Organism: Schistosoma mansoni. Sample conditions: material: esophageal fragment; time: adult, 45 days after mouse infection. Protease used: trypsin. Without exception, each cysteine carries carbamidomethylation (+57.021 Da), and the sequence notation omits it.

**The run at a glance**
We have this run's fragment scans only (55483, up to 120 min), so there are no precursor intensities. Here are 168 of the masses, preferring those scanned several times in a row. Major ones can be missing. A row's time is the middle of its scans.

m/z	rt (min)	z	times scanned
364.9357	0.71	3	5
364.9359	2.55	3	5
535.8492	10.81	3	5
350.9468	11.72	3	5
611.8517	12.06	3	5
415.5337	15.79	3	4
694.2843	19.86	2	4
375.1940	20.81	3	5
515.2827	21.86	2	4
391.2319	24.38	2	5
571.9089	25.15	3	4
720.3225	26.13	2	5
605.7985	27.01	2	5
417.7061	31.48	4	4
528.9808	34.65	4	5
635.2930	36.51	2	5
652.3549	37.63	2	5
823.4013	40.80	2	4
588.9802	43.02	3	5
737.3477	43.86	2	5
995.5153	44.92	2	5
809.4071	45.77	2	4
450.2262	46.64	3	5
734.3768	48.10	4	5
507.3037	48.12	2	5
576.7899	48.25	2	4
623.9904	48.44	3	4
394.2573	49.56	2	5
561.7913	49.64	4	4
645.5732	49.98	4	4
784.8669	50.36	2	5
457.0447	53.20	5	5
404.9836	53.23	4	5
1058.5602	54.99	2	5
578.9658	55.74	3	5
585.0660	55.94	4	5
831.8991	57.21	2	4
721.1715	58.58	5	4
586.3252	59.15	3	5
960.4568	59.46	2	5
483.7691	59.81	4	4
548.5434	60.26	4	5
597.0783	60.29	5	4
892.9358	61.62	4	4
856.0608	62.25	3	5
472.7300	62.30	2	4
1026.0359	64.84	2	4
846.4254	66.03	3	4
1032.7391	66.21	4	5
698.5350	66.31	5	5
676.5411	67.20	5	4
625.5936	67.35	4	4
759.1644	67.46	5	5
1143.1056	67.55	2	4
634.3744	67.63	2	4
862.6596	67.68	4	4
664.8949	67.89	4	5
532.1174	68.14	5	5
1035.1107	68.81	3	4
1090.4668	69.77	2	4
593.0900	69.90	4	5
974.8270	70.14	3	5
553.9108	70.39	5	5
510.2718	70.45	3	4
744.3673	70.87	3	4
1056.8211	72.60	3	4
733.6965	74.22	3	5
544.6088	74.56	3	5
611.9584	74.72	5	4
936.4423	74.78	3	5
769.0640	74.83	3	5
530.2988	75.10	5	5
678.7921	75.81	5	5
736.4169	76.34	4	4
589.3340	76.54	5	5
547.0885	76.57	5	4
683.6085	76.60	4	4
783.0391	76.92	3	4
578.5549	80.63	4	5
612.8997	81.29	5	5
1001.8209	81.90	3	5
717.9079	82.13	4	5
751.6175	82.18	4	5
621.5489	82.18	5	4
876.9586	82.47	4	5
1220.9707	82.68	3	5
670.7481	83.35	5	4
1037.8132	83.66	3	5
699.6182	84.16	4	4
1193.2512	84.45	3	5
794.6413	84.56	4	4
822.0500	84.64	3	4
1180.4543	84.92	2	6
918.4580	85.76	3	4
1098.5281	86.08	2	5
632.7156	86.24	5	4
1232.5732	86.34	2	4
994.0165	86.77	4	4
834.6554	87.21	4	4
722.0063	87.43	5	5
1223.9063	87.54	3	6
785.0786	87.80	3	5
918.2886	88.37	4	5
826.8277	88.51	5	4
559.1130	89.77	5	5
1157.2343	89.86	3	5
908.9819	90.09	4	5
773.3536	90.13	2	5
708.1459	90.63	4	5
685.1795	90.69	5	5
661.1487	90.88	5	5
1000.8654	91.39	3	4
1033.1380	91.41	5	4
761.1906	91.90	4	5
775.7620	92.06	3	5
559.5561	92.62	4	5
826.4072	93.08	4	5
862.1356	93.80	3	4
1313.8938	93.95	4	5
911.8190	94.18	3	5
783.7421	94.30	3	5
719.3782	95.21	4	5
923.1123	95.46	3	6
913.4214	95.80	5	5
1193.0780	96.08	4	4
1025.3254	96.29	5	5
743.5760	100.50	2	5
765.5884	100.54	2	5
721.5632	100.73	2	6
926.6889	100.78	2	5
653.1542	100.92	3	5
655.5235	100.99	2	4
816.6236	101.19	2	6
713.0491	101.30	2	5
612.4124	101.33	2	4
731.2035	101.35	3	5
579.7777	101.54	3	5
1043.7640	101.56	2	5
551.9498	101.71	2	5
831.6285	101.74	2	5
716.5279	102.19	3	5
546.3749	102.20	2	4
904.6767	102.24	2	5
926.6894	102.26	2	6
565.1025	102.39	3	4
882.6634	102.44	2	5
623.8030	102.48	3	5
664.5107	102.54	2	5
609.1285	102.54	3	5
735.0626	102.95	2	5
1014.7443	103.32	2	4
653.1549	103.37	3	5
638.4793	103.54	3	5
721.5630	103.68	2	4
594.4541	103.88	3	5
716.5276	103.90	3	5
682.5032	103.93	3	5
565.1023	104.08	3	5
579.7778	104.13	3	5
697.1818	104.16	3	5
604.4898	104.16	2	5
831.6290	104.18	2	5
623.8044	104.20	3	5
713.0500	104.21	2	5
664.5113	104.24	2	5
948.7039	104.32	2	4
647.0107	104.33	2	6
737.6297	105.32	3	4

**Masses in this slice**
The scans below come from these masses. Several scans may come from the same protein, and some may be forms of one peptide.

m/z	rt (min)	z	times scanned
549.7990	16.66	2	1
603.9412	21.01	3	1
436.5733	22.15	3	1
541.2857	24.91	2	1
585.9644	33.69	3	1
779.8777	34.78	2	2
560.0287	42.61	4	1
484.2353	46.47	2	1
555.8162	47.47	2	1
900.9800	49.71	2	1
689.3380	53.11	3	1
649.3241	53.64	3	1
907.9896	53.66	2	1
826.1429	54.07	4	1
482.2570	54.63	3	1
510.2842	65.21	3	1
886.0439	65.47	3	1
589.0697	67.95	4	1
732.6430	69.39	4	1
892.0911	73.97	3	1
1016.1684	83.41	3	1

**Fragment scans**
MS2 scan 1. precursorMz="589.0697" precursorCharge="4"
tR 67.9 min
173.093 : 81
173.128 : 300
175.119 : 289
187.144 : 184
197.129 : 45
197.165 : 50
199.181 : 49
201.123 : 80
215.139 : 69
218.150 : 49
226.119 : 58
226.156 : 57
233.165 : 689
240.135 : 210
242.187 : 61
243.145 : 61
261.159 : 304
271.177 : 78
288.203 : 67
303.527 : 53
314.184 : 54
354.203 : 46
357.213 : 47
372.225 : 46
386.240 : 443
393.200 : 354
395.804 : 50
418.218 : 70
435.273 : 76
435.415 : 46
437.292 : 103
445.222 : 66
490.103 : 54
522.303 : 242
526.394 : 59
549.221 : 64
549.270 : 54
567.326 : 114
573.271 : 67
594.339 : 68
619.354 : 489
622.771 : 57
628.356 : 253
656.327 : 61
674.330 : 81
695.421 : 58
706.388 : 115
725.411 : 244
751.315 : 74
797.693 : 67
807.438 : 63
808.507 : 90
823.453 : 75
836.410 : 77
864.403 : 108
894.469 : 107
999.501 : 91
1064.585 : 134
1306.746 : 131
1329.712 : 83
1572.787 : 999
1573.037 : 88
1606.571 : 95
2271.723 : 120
Matched peaks: nothing assigned
Peptide: unknown

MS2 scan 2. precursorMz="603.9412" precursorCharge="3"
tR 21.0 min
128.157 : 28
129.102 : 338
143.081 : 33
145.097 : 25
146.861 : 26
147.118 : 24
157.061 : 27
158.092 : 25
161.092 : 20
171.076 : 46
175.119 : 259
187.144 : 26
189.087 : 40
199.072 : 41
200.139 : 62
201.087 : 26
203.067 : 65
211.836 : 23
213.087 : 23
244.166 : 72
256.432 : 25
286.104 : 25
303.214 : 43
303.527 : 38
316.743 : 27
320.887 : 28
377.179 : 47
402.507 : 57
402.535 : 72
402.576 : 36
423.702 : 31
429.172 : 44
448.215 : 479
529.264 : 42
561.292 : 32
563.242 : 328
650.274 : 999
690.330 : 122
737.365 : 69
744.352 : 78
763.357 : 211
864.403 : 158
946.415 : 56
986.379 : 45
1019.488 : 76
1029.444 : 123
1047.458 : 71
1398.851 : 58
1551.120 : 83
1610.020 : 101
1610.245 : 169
Matched peaks: y1 +R = 175.119, y3 +SD = 377.179, y4 +A = 448.215, y5 +D = 563.242, y6 +S = 650.274, y7 +L = 763.357, y8 +T = 864.403, b2 +AK = 200.139, b5 +AEE = 529.264, b7 +SQ = 744.352, b9 +SD = 946.415, b10 +T = 1047.458, y1-NH3 = 158.092, y8-H2O^2 = 423.702, b10-H2O = 1029.444, internal AE = 201.087, internal SD = 203.067
Peptide: AKAEESQSDTLSDASDR
Probability correct: 99%
Other possibilities: none

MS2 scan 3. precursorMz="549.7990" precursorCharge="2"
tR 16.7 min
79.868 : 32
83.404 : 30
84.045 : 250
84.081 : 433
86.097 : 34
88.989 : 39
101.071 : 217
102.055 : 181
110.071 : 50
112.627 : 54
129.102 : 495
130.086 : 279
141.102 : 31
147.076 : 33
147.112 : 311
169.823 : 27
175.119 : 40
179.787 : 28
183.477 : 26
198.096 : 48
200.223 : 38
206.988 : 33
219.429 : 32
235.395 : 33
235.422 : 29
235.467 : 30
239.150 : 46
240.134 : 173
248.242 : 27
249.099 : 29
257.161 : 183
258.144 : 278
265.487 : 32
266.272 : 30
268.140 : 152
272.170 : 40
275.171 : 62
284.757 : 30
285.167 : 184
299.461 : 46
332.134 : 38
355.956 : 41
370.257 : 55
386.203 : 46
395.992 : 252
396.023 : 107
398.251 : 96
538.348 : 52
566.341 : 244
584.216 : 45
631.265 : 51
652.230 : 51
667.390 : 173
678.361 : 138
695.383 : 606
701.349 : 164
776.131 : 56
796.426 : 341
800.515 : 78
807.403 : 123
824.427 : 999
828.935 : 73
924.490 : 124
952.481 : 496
Matched peaks: y1 +K = 147.112, y2 +Q = 275.171, y6 = 701.349, b2 +QR = 285.167, b3 +I = 398.251, b5 +PA = 566.341, b6 +E = 695.383, b7 +E = 824.427, b8 +Q = 952.481, y1-H2O = 129.102, y1-NH3 = 130.086, y2-H2O = 257.161, y2-NH3 = 258.144, y3-H2O = 386.203, y7-H2O = 796.426, b2-NH3 = 268.140, b4-H2O^2 = 239.150, b6-NH3 = 678.361, b7-NH3 = 807.403, a1 = 101.071, a3 = 370.257, a5 = 538.348, a6 = 667.390, a8 = 924.490, imm E-H2O = 84.045, imm K-NH3 = 84.081, imm L/I = 86.097, imm E = 102.055
Peptide: QRIPAEEQK
Probability correct: 99%
Other possibilities: none

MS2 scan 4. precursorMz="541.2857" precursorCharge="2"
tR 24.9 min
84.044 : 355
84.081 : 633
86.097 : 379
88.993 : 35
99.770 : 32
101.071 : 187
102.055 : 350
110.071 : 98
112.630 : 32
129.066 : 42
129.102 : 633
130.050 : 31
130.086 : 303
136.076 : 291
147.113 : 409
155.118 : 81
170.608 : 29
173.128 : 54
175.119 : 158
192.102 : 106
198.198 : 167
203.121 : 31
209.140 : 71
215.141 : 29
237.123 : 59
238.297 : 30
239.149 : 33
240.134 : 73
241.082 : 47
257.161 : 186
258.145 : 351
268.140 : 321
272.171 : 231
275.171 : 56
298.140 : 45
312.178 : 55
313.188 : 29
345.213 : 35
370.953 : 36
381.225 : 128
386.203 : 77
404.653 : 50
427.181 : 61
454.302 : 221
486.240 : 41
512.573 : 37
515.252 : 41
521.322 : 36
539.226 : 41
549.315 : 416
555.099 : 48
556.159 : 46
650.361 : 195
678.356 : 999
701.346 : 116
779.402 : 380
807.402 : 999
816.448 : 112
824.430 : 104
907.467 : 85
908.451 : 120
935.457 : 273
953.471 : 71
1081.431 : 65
Compared with scan 3, this peptide measures about 17.03 Da lighter. Recurring here: scan 3's y1, y2 and y6. Moved by the same mass: that scan's b2 to 268.140, b3 to 381.225, b5 to 549.315, b6 to 678.356, b7 to 807.402.
Matched peaks: y1 +K = 147.113, y2 +Q = 275.171, y6 = 701.346, b2 +[Gln->pyro-Glu]-QR = 268.140, b3 +I = 381.225, b5 +PA = 549.315, b6 +E = 678.356, b7 +E = 807.402, b8 +Q = 935.457, y1-H2O = 129.102, y1-NH3 = 130.086, y2-H2O = 257.161, y2-NH3 = 258.145, y3-H2O = 386.203, a1 = 84.044, a5 = 521.322, a6 = 650.361, a7 = 779.402, a8 = 907.467, internal PAE = 298.140, internal PAEE = 427.181, imm K-NH3 = 84.081, imm L/I = 86.097, imm Q = 101.071, imm E = 102.055
Peptide: [Gln->pyro-Glu]-QRIPAEEQK
Probability correct: 99%
Other possibilities: none

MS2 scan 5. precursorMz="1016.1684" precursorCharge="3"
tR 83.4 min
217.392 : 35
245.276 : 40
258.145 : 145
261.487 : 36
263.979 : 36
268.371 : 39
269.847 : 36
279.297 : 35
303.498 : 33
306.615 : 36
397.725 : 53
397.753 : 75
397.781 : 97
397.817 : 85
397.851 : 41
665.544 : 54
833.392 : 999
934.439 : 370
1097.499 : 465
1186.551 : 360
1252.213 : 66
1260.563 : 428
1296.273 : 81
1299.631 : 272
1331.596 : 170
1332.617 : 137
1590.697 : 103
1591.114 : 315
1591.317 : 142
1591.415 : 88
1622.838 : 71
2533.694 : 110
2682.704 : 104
Matched peaks: y8 = 833.392, y9 +T = 934.439, y10 +Y = 1097.499, y11 +Y = 1260.563, y12 +A = 1331.596, b3 +SGL = 258.145
Peptide: SGLLPLCNEAM[Oxidation]ILGEVAYYTPSGGLSCR at M+2
Probability correct: 45%
Other possibilities: SGLLP[Oxidation]LCNEAMILGEVAYYTPSGGLSCR at M+2 (confidence 10%)

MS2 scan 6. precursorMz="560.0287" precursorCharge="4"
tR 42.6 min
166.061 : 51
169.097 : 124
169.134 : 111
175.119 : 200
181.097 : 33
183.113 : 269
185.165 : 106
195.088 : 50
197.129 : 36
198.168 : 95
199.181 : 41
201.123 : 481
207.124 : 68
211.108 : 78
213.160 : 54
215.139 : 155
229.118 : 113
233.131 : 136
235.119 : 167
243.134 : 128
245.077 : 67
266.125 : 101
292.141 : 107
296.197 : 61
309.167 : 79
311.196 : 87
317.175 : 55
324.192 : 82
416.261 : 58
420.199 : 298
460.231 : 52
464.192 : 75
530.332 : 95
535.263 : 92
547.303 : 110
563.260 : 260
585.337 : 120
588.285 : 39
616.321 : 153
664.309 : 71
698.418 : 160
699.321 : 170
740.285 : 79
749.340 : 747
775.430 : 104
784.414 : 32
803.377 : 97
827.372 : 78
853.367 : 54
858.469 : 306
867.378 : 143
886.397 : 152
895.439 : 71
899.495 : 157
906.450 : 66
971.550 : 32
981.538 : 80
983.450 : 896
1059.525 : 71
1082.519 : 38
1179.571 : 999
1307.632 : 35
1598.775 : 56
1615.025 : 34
Matched peaks: y1 +R = 175.119, y3 +CE = 464.192, y4 +V = 563.260, y5 +W = 749.340, y6 +H = 886.397, y7 +P = 983.450, y8 +V = 1082.519, y9 +P = 1179.571, y10 +Q = 1307.632, y13 +PGH = 1598.775, b2 +EV = 229.118, b2-H2O = 211.108, b3-H2O = 324.192, a2 = 201.123, internal PA = 169.097, internal PV-CO = 169.134, internal VI-CO = 185.165, internal GH = 195.088, internal PV = 197.129, internal PH-CO = 207.124, internal VI = 213.160, internal IE-CO = 215.139, internal PH = 235.119, internal IE = 243.134, internal HQ = 266.125, internal PGH = 292.141, internal PGHQ = 420.199, internal PAPGH = 460.231, internal PAPGHQ = 588.285, internal PGHQPV = 616.321
Peptide: EVIEPAPGHQPVPHWVCER
Probability correct: 99%
Other possibilities: none

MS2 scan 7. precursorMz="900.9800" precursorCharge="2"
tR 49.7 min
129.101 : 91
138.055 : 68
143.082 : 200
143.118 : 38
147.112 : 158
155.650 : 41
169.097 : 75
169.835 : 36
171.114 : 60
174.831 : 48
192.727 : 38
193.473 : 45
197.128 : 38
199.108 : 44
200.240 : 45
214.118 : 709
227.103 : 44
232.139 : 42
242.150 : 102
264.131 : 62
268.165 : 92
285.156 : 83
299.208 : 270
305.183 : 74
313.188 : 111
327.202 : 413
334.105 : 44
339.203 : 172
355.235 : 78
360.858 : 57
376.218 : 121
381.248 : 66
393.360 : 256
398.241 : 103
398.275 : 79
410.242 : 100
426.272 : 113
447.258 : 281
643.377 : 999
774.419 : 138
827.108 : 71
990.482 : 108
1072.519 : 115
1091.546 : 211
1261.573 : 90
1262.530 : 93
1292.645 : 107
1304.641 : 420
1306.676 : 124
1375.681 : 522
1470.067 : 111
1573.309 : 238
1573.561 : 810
Matched peaks: y1 +K = 147.112, y3 +AS = 305.183, y4 +A = 376.218, y5 +A = 447.258, y7 +PV = 643.377, y8 +M = 774.419, y10 +SE = 990.482, y11 +T = 1091.546, y14 +GGV = 1304.641, y15 +A = 1375.681, b2 +AA = 143.082, b3 +A = 214.118, b4 +L = 327.202, b5 +V = 426.272, y1-H2O = 129.101, a4 = 299.208, a5 = 398.275, internal VA-CO = 143.118, internal VA = 171.114, internal PV = 197.128, internal VAA = 242.150, internal PVA = 268.165, internal VAGG = 285.156, internal VAAA = 313.188, internal PVAA = 339.203, internal AALV = 355.235, internal PVAAA = 410.242
Peptide: AAALVAGGVTSEMPVAAASK
Probability correct: 99%
Other possibilities: none

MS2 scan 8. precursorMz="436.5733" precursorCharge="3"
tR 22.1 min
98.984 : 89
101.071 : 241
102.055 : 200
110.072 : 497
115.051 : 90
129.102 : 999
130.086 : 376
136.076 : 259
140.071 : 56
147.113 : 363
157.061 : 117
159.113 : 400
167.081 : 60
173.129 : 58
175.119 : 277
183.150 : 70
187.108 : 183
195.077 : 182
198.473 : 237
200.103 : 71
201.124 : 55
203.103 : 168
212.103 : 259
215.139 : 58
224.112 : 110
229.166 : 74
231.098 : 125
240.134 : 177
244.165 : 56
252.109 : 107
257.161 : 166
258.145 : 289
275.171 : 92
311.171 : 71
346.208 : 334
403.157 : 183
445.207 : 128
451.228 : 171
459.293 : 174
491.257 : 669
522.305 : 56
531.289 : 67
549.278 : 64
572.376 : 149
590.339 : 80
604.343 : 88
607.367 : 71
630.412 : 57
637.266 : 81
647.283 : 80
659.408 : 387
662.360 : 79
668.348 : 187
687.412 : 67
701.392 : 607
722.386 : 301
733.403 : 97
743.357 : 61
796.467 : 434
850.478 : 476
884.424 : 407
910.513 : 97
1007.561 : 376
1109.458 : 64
Matched peaks: y1 +K = 147.113, y2 +Q = 275.171, y3 +A = 346.208, y4 +I = 459.293, y5 +I = 572.376, y6 +S = 659.408, y7 +H = 796.467, y8 +N = 910.513, y9 +P = 1007.561, b2 +VS = 187.108, y1-H2O = 129.102, y1-NH3 = 130.086, y2-H2O = 257.161, y2-NH3 = 258.145, a2 = 159.113, internal PNHSI = 549.278, internal PNHSII = 662.360, imm Q = 101.071, imm H = 110.072
Peptide: VSNPNHSIIAQK
Probability correct: 99%
Other possibilities: none
Likely also present: KRPPQPLSAASR/3 at m/z 436.59, with y1 = 175.119, y5 = 491.257, y6 = 604.343, b5 = 607.367, y7 = 701.392

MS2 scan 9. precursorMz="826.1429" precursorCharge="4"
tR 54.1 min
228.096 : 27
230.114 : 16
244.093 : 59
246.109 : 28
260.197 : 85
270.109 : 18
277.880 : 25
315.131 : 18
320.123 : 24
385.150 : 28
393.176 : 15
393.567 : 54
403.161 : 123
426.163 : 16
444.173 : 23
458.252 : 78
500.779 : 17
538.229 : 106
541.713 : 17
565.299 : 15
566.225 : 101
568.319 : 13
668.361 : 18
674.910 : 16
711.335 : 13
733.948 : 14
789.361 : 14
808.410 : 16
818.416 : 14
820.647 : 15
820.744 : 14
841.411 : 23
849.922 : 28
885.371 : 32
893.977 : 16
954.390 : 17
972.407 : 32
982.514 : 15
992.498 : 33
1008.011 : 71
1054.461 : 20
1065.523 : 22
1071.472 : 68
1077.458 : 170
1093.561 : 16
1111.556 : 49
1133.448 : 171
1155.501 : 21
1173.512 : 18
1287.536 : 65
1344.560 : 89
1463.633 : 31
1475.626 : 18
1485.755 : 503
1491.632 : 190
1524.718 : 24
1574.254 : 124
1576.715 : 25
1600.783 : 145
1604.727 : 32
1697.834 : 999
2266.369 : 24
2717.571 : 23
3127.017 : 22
Matched peaks: y3 +PWR = 458.252, y13 = 1485.755, y14 +D = 1600.783, y15 +P = 1697.834, y18^2 +GFI = 1008.011, y19^2 +N[Deamidated] = 1065.523, b3 +SGT = 246.109, b9 = 885.371, b10 +S = 972.407, b11 +V = 1071.472, b13 +TN[Deamidated] = 1287.536, b14 +G = 1344.560, b15 +F = 1491.632, b16 +I = 1604.727, y5-NH3 = 668.361, y8-NH3 = 982.514, y9-NH3 = 1111.556, b3-H2O = 228.096, b4-H2O = 315.131, b5-H2O = 444.173, b10-H2O = 954.390, b12-NH3 = 1155.501, a15 = 1463.633, internal PDG = 270.109, internal N[Deamidated]GF = 320.123
Peptide: SGTSETGQHSVTN[Deamidated]GFIPDGSNVESNLARPWR
Probability correct: 90%
Other possibilities: none

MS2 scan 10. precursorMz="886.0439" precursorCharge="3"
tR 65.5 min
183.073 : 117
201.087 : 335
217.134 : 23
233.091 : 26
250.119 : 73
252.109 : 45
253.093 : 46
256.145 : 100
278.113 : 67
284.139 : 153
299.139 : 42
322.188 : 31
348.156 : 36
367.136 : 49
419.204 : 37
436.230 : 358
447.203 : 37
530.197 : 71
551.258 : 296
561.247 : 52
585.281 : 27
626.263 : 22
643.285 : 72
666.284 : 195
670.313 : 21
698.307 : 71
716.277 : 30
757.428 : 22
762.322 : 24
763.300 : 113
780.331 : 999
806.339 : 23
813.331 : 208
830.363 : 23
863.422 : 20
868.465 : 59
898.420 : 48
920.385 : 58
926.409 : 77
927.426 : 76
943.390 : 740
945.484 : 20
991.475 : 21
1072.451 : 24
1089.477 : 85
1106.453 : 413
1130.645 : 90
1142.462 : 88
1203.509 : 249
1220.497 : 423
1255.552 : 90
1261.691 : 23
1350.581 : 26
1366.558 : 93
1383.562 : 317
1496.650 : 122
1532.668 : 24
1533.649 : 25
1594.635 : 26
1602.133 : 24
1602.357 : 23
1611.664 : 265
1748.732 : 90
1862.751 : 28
Matched peaks: y2 +FR = 322.188, y3 +N = 436.230, y4 +D = 551.258, y5 +D = 666.284, y6 +N = 780.331, y7 +Y = 943.390, y8 +Y = 1106.453, y9 +N = 1220.497, y10 +Y = 1383.562, y11 +L = 1496.650, y12 +D = 1611.664, y12^2 = 806.339, y13 +H = 1748.732, b2 +EA = 201.087, b3 +F = 348.156, y3-NH3 = 419.204, y6-H2O = 762.322, y6-NH3 = 763.300, y12-NH3 = 1594.635, b9-H2O = 1142.462, b10-H2O = 1255.552, b12-H2O = 1532.668, b12-NH3 = 1533.649, internal YN-CO = 250.119, internal NH = 252.109, internal HD = 253.093, internal PW-CO = 256.145, internal YN = 278.113, internal PW = 284.139, internal NHD = 367.136, internal PWY = 447.203, internal YNHD = 530.197, internal PWYN = 561.247, internal PWYNH = 698.307, internal PWYNHD = 813.331
Peptide: EAFPWYNHDLYNYYNDDNFR
Probability correct: 99%
Other possibilities: none

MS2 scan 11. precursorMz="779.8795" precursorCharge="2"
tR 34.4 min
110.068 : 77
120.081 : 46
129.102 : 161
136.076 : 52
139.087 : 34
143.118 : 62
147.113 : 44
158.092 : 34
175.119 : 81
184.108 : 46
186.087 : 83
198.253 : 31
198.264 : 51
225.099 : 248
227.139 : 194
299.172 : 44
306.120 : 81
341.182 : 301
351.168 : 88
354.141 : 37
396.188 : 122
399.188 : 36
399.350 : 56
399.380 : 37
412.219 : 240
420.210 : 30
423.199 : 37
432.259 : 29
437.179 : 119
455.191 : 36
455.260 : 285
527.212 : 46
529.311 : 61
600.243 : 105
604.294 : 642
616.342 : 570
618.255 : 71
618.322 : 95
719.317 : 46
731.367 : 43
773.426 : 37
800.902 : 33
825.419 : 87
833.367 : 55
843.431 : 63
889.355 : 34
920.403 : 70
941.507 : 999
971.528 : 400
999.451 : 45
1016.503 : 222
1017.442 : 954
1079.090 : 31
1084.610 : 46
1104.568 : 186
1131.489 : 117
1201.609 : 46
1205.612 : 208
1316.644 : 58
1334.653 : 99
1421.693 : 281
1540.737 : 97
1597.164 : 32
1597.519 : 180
Matched peaks: y1 +R = 175.119, y4 +VTG = 432.259, y5 +P = 529.311, y6 +S = 616.342, y7 +D = 731.367, y9 +PI = 941.507, y10 +Y = 1104.568, y11 +T = 1205.612, y12 +E = 1334.653, y13 +S = 1421.693, b2 +HS = 225.099, b3 +E = 354.141, b4 +T = 455.191, b5 +Y = 618.255, y1-NH3 = 158.092, y12-H2O = 1316.644, b4-H2O = 437.179, b5-H2O = 600.243, internal DSPV = 399.188, imm Y = 136.076
Peptide: HSETYPIDSPVTGR
Probability correct: 99%
Other possibilities: none

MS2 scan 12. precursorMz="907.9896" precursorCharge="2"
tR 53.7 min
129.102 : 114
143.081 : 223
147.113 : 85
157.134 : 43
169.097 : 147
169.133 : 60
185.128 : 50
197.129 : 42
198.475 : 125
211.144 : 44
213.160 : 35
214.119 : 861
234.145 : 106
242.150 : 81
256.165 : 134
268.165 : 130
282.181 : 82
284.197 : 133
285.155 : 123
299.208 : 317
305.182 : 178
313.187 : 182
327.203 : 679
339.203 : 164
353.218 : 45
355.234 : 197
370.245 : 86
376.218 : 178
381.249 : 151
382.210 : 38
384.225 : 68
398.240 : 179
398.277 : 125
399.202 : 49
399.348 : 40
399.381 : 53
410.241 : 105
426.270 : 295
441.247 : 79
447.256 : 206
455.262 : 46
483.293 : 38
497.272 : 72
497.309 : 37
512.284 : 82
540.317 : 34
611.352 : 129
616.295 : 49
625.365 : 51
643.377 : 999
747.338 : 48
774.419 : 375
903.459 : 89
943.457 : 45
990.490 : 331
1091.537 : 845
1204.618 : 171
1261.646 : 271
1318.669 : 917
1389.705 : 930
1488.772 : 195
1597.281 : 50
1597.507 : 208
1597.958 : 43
Matched peaks: nothing assigned
Peptide: not identified

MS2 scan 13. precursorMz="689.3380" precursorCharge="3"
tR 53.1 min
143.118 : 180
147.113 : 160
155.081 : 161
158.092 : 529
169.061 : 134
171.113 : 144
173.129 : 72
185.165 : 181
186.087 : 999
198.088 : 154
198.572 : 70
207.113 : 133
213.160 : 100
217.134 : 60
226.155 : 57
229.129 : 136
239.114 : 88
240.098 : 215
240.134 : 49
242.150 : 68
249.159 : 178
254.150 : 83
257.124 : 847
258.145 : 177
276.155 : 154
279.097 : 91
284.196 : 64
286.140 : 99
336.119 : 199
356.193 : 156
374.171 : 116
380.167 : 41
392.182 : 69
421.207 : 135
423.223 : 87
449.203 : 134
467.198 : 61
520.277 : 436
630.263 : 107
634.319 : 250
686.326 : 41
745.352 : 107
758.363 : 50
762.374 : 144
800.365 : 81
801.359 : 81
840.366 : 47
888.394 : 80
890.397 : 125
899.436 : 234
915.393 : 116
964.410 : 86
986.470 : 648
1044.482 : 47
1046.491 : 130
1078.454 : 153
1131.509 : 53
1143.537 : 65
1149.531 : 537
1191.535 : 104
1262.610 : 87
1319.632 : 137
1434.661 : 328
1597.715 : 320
Matched peaks: y1 +K = 147.113, y2 +E = 276.155, y3 +F = 423.223, y4 +P = 520.277, y5 +N = 634.319, y6 +Q = 762.374, y7 +H = 899.436, y8 +S = 986.470, y9 +Y = 1149.531, y10 +L = 1262.610, y11 +G = 1319.632, y12 +D = 1434.661, y13 +Y = 1597.715, b2 +NA = 186.087, b3 +A = 257.124, b4 +V = 356.193, y2-H2O = 258.145, y6-NH3 = 745.352, b2-NH3 = 169.061, b3-H2O = 239.114, b3-NH3 = 240.098, a2 = 158.092, a3 = 229.129, internal AV-CO = 143.118, internal AV = 171.113, internal VI-CO = 185.165, internal VI = 213.160, internal AAV = 242.150, internal YD = 279.097, internal AVI = 284.196, internal DGL = 286.140, internal YDG = 336.119, internal PFE = 374.171, internal HQN = 380.167, internal IYD = 392.182, internal GLYS = 421.207, internal IYDG = 449.203, internal SHQN = 467.198
Peptide: NAAVIYDGLYSHQNPFEK
Probability correct: 99%
Other possibilities: none

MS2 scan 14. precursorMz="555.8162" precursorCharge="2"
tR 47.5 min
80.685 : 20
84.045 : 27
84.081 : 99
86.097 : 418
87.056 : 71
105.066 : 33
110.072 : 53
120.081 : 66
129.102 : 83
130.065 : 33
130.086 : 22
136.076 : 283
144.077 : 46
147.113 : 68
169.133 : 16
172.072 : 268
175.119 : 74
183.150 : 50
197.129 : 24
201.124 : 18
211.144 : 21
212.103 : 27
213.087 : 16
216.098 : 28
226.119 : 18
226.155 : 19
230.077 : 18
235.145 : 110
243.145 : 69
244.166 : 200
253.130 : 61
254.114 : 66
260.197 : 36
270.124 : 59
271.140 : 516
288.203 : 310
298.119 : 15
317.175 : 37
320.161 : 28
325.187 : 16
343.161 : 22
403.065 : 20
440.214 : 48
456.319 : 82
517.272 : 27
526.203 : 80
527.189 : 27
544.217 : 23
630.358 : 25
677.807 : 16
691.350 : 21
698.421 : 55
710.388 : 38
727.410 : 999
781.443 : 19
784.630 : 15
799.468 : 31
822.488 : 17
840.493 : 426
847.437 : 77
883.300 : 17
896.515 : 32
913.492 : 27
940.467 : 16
Matched peaks: y1 +R = 175.119, y2 +L = 288.203, y4 +ND = 517.272, y5 +I = 630.358, y6 +P = 727.410, y7 +I = 840.493, b2 +NG = 172.072, b3 +V = 271.140, y6-NH3 = 710.388, y7-H2O = 822.488, b3-H2O = 253.130, b3-NH3 = 254.114, a1 = 87.056, a2 = 144.077, a3 = 243.145, internal IP-CO = 183.150, internal IP = 211.144, internal ND = 230.077, internal PIN = 325.187, internal IND = 343.161, internal PIND = 440.214, imm L/I = 86.097
Peptide: NGVIPINDLR
Probability correct: 99%
Other possibilities: none
Likely also present: QWNDINPTNQPVIK/3 at m/z 556.29, with y1 = 147.113, y2 = 260.197, y4 = 456.319, b4 = 544.217, y6 = 698.421, y7 = 799.468, y8 = 896.515

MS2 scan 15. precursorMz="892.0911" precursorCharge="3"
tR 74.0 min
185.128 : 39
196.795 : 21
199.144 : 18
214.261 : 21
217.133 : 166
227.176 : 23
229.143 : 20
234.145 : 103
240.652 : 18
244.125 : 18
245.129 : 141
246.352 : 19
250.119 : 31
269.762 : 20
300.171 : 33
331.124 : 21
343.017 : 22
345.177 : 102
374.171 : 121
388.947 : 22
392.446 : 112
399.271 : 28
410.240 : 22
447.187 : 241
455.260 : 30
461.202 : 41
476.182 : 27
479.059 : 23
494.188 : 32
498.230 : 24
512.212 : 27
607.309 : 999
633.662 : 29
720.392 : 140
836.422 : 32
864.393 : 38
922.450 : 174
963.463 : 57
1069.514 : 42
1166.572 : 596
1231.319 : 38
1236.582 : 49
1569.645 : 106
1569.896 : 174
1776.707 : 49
Matched peaks: y2 +SK = 234.145, y5 +PFE = 607.309, y6 +I = 720.392, y8 +SD = 922.450, y9 +F = 1069.514, y10 +P = 1166.572, b2 +AL = 185.128, b7 = 864.393, b8 +V = 963.463, b11 +VSS = 1236.582, y3-H2O = 345.177, internal VV = 199.144, internal PF-CO = 217.133, internal PF = 245.129, internal LW = 300.171, internal SEN = 331.124, internal PFE = 374.171, internal PFSD = 447.187, internal PFES = 461.202, internal SENY = 494.188
Peptide: ALWSENYVVSSGNTPFSDIPFESK
Probability correct: 90%
Other possibilities: none

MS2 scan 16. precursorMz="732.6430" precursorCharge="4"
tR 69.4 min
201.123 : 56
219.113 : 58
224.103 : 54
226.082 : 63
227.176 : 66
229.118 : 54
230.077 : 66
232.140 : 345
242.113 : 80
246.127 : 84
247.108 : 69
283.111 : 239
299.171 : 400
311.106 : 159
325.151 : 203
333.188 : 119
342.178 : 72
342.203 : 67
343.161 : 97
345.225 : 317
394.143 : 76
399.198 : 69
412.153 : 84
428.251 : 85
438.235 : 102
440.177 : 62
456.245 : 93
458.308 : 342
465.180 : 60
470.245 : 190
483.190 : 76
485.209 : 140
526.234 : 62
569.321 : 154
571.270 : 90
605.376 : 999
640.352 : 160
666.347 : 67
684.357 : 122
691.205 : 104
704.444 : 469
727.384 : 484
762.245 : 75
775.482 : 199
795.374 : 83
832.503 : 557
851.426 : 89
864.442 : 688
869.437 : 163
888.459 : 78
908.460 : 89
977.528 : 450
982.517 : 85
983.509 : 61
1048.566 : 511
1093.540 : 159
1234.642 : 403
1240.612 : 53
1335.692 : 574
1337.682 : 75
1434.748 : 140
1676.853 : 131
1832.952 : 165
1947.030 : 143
Matched peaks: y3 +SAR = 333.188, y4 +H = 470.245, y5 +V = 569.321, y6 +A = 640.352, y7 +S = 727.384, y8 +H = 864.442, y9 +L = 977.528, y10 +A = 1048.566, y11 +W = 1234.642, y12 +T = 1335.692, y13 +V = 1434.748, y15 +NQ = 1676.853, y16^2 +V = 888.459, y17 +G = 1832.952, b3 +GQI = 299.171, b9 = 869.437, b10 +I = 982.517, y17-NH3^2 = 908.460, b9-H2O = 851.426, internal VT = 201.123, internal PGS-H2O = 224.103, internal IL = 227.176, internal LD = 229.118, internal PGS = 242.113, internal VNQ = 342.178, internal ILD = 342.203, internal PGST = 343.161, internal GVNQ = 399.198, internal PGSTI = 456.245
Peptide: GQILDPGSTILGVNQVTWALHSAVHSAR
Probability correct: 99%
Other possibilities: none

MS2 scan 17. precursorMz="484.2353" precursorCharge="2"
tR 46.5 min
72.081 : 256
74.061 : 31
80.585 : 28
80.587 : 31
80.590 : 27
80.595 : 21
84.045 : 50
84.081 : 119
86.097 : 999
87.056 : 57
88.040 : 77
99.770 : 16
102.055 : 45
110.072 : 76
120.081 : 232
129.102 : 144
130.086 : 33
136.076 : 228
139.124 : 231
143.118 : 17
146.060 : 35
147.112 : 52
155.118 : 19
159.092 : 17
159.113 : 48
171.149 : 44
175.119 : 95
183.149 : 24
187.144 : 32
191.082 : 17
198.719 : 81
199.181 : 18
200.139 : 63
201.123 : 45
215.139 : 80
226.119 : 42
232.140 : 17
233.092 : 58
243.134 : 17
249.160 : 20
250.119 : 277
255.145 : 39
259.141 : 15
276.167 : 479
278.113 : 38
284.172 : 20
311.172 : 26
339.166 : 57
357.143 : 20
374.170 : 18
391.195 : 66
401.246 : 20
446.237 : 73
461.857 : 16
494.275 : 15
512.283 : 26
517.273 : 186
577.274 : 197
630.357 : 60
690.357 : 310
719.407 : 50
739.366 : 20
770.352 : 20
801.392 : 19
Matched peaks: y1 +R = 175.119, y2 +T = 276.167, y5 +LWD = 690.357, b2 +NY = 278.113, b3 +L = 391.195, b4 +W = 577.274, y2-NH3 = 259.141, b3-NH3 = 374.170, a1 = 87.056, a2 = 250.119, imm T = 74.061, imm L/I = 86.097, imm D = 88.040, imm Y = 136.076, imm W = 159.092
Peptide: NYLWDTR
Probability correct: 98%
Other possibilities: none

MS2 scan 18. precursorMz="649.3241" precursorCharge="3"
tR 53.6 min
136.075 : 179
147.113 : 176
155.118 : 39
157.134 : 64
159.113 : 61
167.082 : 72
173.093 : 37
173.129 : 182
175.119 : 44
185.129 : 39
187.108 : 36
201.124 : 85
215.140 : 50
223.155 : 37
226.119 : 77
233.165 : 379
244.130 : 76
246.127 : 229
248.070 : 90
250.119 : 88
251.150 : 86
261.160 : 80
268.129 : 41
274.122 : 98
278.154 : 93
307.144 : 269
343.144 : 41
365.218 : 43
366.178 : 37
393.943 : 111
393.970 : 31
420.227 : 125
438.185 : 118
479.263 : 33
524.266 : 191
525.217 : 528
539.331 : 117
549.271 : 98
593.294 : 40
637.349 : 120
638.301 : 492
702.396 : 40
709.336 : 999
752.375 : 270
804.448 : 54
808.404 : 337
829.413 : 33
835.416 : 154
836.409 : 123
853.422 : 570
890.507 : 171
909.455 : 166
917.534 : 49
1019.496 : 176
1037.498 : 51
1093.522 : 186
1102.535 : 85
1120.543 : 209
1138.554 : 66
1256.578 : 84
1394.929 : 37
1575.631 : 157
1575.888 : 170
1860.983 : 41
Matched peaks: y1 +K = 147.113, y2 +M = 278.154, y3 +C = 438.185, y4 +S = 525.217, y5 +I = 638.301, y6 +A = 709.336, y7 +V = 808.404, y8 +T = 909.455, b2 +CI = 274.122, b4 +IH = 524.266, b5 +L = 637.349, b6 +D = 752.375, b7 +T = 853.422, b9 +PS = 1037.498, b10 +T = 1138.554, b7-H2O = 835.416, b9-H2O = 1019.496, b10-H2O = 1120.543, a2 = 246.127, internal AI-CO = 157.134, internal TV-CO = 173.129, internal AI = 185.129, internal TV = 201.124, internal IH-CO = 223.155, internal SC = 248.070, internal IH = 251.150, internal HLD = 366.178, internal IHLD = 479.263
Peptide: CIIHLDTPSTVAISCMK
Probability correct: 99%
Other possibilities: none

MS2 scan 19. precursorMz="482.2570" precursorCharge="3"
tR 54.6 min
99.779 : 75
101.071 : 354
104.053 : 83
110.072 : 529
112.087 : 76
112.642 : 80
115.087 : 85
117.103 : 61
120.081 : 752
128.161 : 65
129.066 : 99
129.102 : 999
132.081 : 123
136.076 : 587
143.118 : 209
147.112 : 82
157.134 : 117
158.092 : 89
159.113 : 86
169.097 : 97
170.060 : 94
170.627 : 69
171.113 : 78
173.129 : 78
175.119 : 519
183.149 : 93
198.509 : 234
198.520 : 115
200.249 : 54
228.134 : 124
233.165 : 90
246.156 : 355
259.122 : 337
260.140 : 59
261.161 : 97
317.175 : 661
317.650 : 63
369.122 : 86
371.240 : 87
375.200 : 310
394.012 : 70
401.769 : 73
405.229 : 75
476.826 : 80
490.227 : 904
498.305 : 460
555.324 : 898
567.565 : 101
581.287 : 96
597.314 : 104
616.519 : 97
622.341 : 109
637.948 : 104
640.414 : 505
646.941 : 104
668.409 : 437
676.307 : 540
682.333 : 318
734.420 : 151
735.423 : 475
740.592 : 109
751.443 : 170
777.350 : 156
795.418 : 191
Matched peaks: y1 +R = 175.119, y2 +A = 246.156, y3 +E = 375.200, y4 +D = 490.227, y5 +W = 676.307, y6 +T = 777.350, b4 = 498.305, b5 +G = 555.324, b6 +L = 668.409, y1-NH3 = 158.092, b7-H2O = 751.443, a6 = 640.414, imm R-NH3 = 112.087
Peptide: RLLDGLTWDEAR
Probability correct: 99%
Other possibilities: none

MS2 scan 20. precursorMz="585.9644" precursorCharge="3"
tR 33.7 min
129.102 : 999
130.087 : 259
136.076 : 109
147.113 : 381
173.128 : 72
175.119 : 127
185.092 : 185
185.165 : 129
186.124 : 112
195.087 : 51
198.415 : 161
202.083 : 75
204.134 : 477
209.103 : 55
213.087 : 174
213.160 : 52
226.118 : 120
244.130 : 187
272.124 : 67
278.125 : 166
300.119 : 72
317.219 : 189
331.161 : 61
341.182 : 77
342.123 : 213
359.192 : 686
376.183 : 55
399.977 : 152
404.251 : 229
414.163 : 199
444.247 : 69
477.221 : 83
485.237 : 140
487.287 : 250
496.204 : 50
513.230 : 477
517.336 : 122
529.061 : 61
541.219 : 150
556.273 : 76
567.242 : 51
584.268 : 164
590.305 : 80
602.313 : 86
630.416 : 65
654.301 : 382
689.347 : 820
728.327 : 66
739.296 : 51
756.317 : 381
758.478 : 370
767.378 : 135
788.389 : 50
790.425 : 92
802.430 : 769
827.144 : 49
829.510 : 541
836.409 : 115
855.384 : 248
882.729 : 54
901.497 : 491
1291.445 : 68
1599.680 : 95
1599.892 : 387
Matched peaks: y1 +K = 147.113, y3 +PD = 359.192, y4 +K = 487.287, y5 +D = 602.313, y6 +S = 689.347, y7 +L = 802.430, y8 +V = 901.497, b2 +PD = 213.087, b3 +S = 300.119, b4 +N = 414.163, b5 +V = 513.230, b6 +A = 584.268, b8 +N[Deamidated]G = 756.317, b9 +V = 855.384, y1-H2O = 129.102, y1-NH3 = 130.087, y2-H2O = 244.130, y3-H2O = 341.182, b5-NH3 = 496.204, b6-NH3 = 567.242, b8-NH3 = 739.296, a2 = 185.092, a3 = 272.124, a5 = 485.237, a6 = 556.273, internal VL-CO = 185.165, internal SN = 202.083, internal VL = 213.160, internal SDK = 331.161, internal LSDK = 444.247
Peptide: PDSNVAN[Deamidated]GVVLSDKPDK
Probability correct: 90%
Other possibilities: none

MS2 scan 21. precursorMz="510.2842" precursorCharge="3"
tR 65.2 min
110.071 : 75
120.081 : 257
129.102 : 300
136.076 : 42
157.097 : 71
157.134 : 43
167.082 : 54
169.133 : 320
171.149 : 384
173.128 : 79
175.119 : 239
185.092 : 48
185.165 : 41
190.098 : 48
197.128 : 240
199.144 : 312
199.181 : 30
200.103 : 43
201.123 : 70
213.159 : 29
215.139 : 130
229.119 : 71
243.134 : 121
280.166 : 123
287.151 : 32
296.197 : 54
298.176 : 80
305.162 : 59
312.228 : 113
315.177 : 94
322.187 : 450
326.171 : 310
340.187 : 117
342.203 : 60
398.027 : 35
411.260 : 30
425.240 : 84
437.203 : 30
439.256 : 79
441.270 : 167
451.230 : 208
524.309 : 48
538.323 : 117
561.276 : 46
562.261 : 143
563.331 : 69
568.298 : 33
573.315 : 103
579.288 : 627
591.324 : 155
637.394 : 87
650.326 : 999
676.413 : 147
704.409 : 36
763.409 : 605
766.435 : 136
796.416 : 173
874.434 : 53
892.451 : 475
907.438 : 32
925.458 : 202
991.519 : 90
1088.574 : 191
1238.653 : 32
Matched peaks: y1 +R = 175.119, y2 +F = 322.187, y3 +E = 451.230, y4 +Q = 579.288, y5 +A = 650.326, y6 +L = 763.409, y7 +E = 892.451, y8 +V = 991.519, y9 +P = 1088.574, b2 +VV = 199.144, b3 +I = 312.228, b4 +E = 441.270, b5 +P = 538.323, b6 +V = 637.394, b7 +E = 766.435, y2-NH3 = 305.162, y4-H2O = 561.276, y4-NH3 = 562.261, y7-H2O = 874.434, a2 = 171.149, internal PV-CO = 169.133, internal VI-CO = 185.165, internal PV = 197.128, internal AQ = 200.103, internal VE-CO = 201.123, internal VI = 213.159, internal IE-CO = 215.139, internal VE = 229.119, internal IE = 243.134, internal EPV = 326.171, internal IEP = 340.187, internal VIE = 342.203, internal VIEP = 439.256, imm F = 120.081
Peptide: VVIEPVELAQEFR
Probability correct: 99%
Other possibilities: none

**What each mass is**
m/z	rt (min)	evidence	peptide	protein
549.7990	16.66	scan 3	QRIPAEEQK	NADH dehydrogenase [ubiquinone] iron-sulfur protein 3, mitochondrial (A0A3Q0KJ51)
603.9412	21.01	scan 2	AKAEESQSDTLSDASDR	4'-phosphopantetheine phosphatase (G4VQ30)
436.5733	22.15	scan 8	VSNPNHSIIAQK	4'-phosphopantetheine phosphatase (G4VQ30)
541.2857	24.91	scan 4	[Gln->pyro-Glu]-QRIPAEEQK	NADH dehydrogenase [ubiquinone] iron-sulfur protein 3, mitochondrial (A0A3Q0KJ51)
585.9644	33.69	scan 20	PDSNVAN[Deamidated]GVVLSDKPDK	Adducin related protein (A0A3Q0KCL7)
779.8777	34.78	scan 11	HSETYPIDSPVTGR	Adducin related protein (A0A3Q0KCL7)
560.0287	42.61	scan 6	EVIEPAPGHQPVPHWVCER	Adducin related protein (A0A3Q0KCL7)
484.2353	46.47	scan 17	NYLWDTR	Hypotheticial protein (A0A3Q0KNE2)
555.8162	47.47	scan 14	NGVIPINDLR	Adducin related protein (A0A3Q0KCL7)
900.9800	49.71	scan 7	AAALVAGGVTSEMPVAAASK	Adducin related protein (A0A3Q0KCL7)
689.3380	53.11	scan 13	NAAVIYDGLYSHQNPFEK	Adducin related protein (A0A3Q0KCL7)
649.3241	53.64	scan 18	CIIHLDTPSTVAISCMK	Adducin related protein (A0A3Q0KCL7)
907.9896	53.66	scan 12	no label	-
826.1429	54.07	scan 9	SGTSETGQHSVTN[Deamidated]GFIPDGSNVESNLARPWR	Adducin related protein (A0A3Q0KCL7)
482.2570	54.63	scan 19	RLLDGLTWDEAR	Adducin related protein (A0A3Q0KCL7)
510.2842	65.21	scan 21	VVIEPVELAQEFR	NADH dehydrogenase [ubiquinone] iron-sulfur protein 3, mitochondrial (A0A3Q0KJ51)
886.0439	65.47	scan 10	EAFPWYNHDLYNYYNDDNFR	Hypotheticial protein (A0A3Q0KNE2)
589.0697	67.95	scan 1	no label	-
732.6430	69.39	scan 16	GQILDPGSTILGVNQVTWALHSAVHSAR	Adducin related protein (A0A3Q0KCL7)
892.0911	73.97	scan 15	ALWSENYVVSSGNTPFSDIPFESK	4'-phosphopantetheine phosphatase (G4VQ30)
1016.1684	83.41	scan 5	SGLLPLCNEAM[Oxidation]ILGEVAYYTPSGGLSCR at M+2 (only a guess)	Adducin related protein (A0A3Q0KCL7), if the peptide is right

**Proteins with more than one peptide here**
- Scans 2, 8 and 15: 3 peptides of 4'-phosphopantetheine phosphatase (G4VQ30). These scans cover residues 376-399, 429-440 and 519-535 of its 841 residues.
- Scans 3, 4 and 21: 2 peptides of NADH dehydrogenase [ubiquinone] iron-sulfur protein 3, mitochondrial (A0A3Q0KJ51). These scans cover residues 37-45 and 210-222 of its 266 residues.
- Scans 6, 7, 9, 11, 13, 14, 16, 18, 19 and 20: 10 peptides of Adducin related protein (A0A3Q0KCL7). These scans cover residues 2-18, 116-125, 198-225, 230-246, 389-419, 527-545, 627-638, 653-672, 681-698 and 785-798 of its 848 residues. Scan 5 may belong here too.
- Scans 10 and 17: 2 peptides of Hypotheticial protein (A0A3Q0KNE2). These scans cover residues 49-55 and 64-83 of its 91 residues.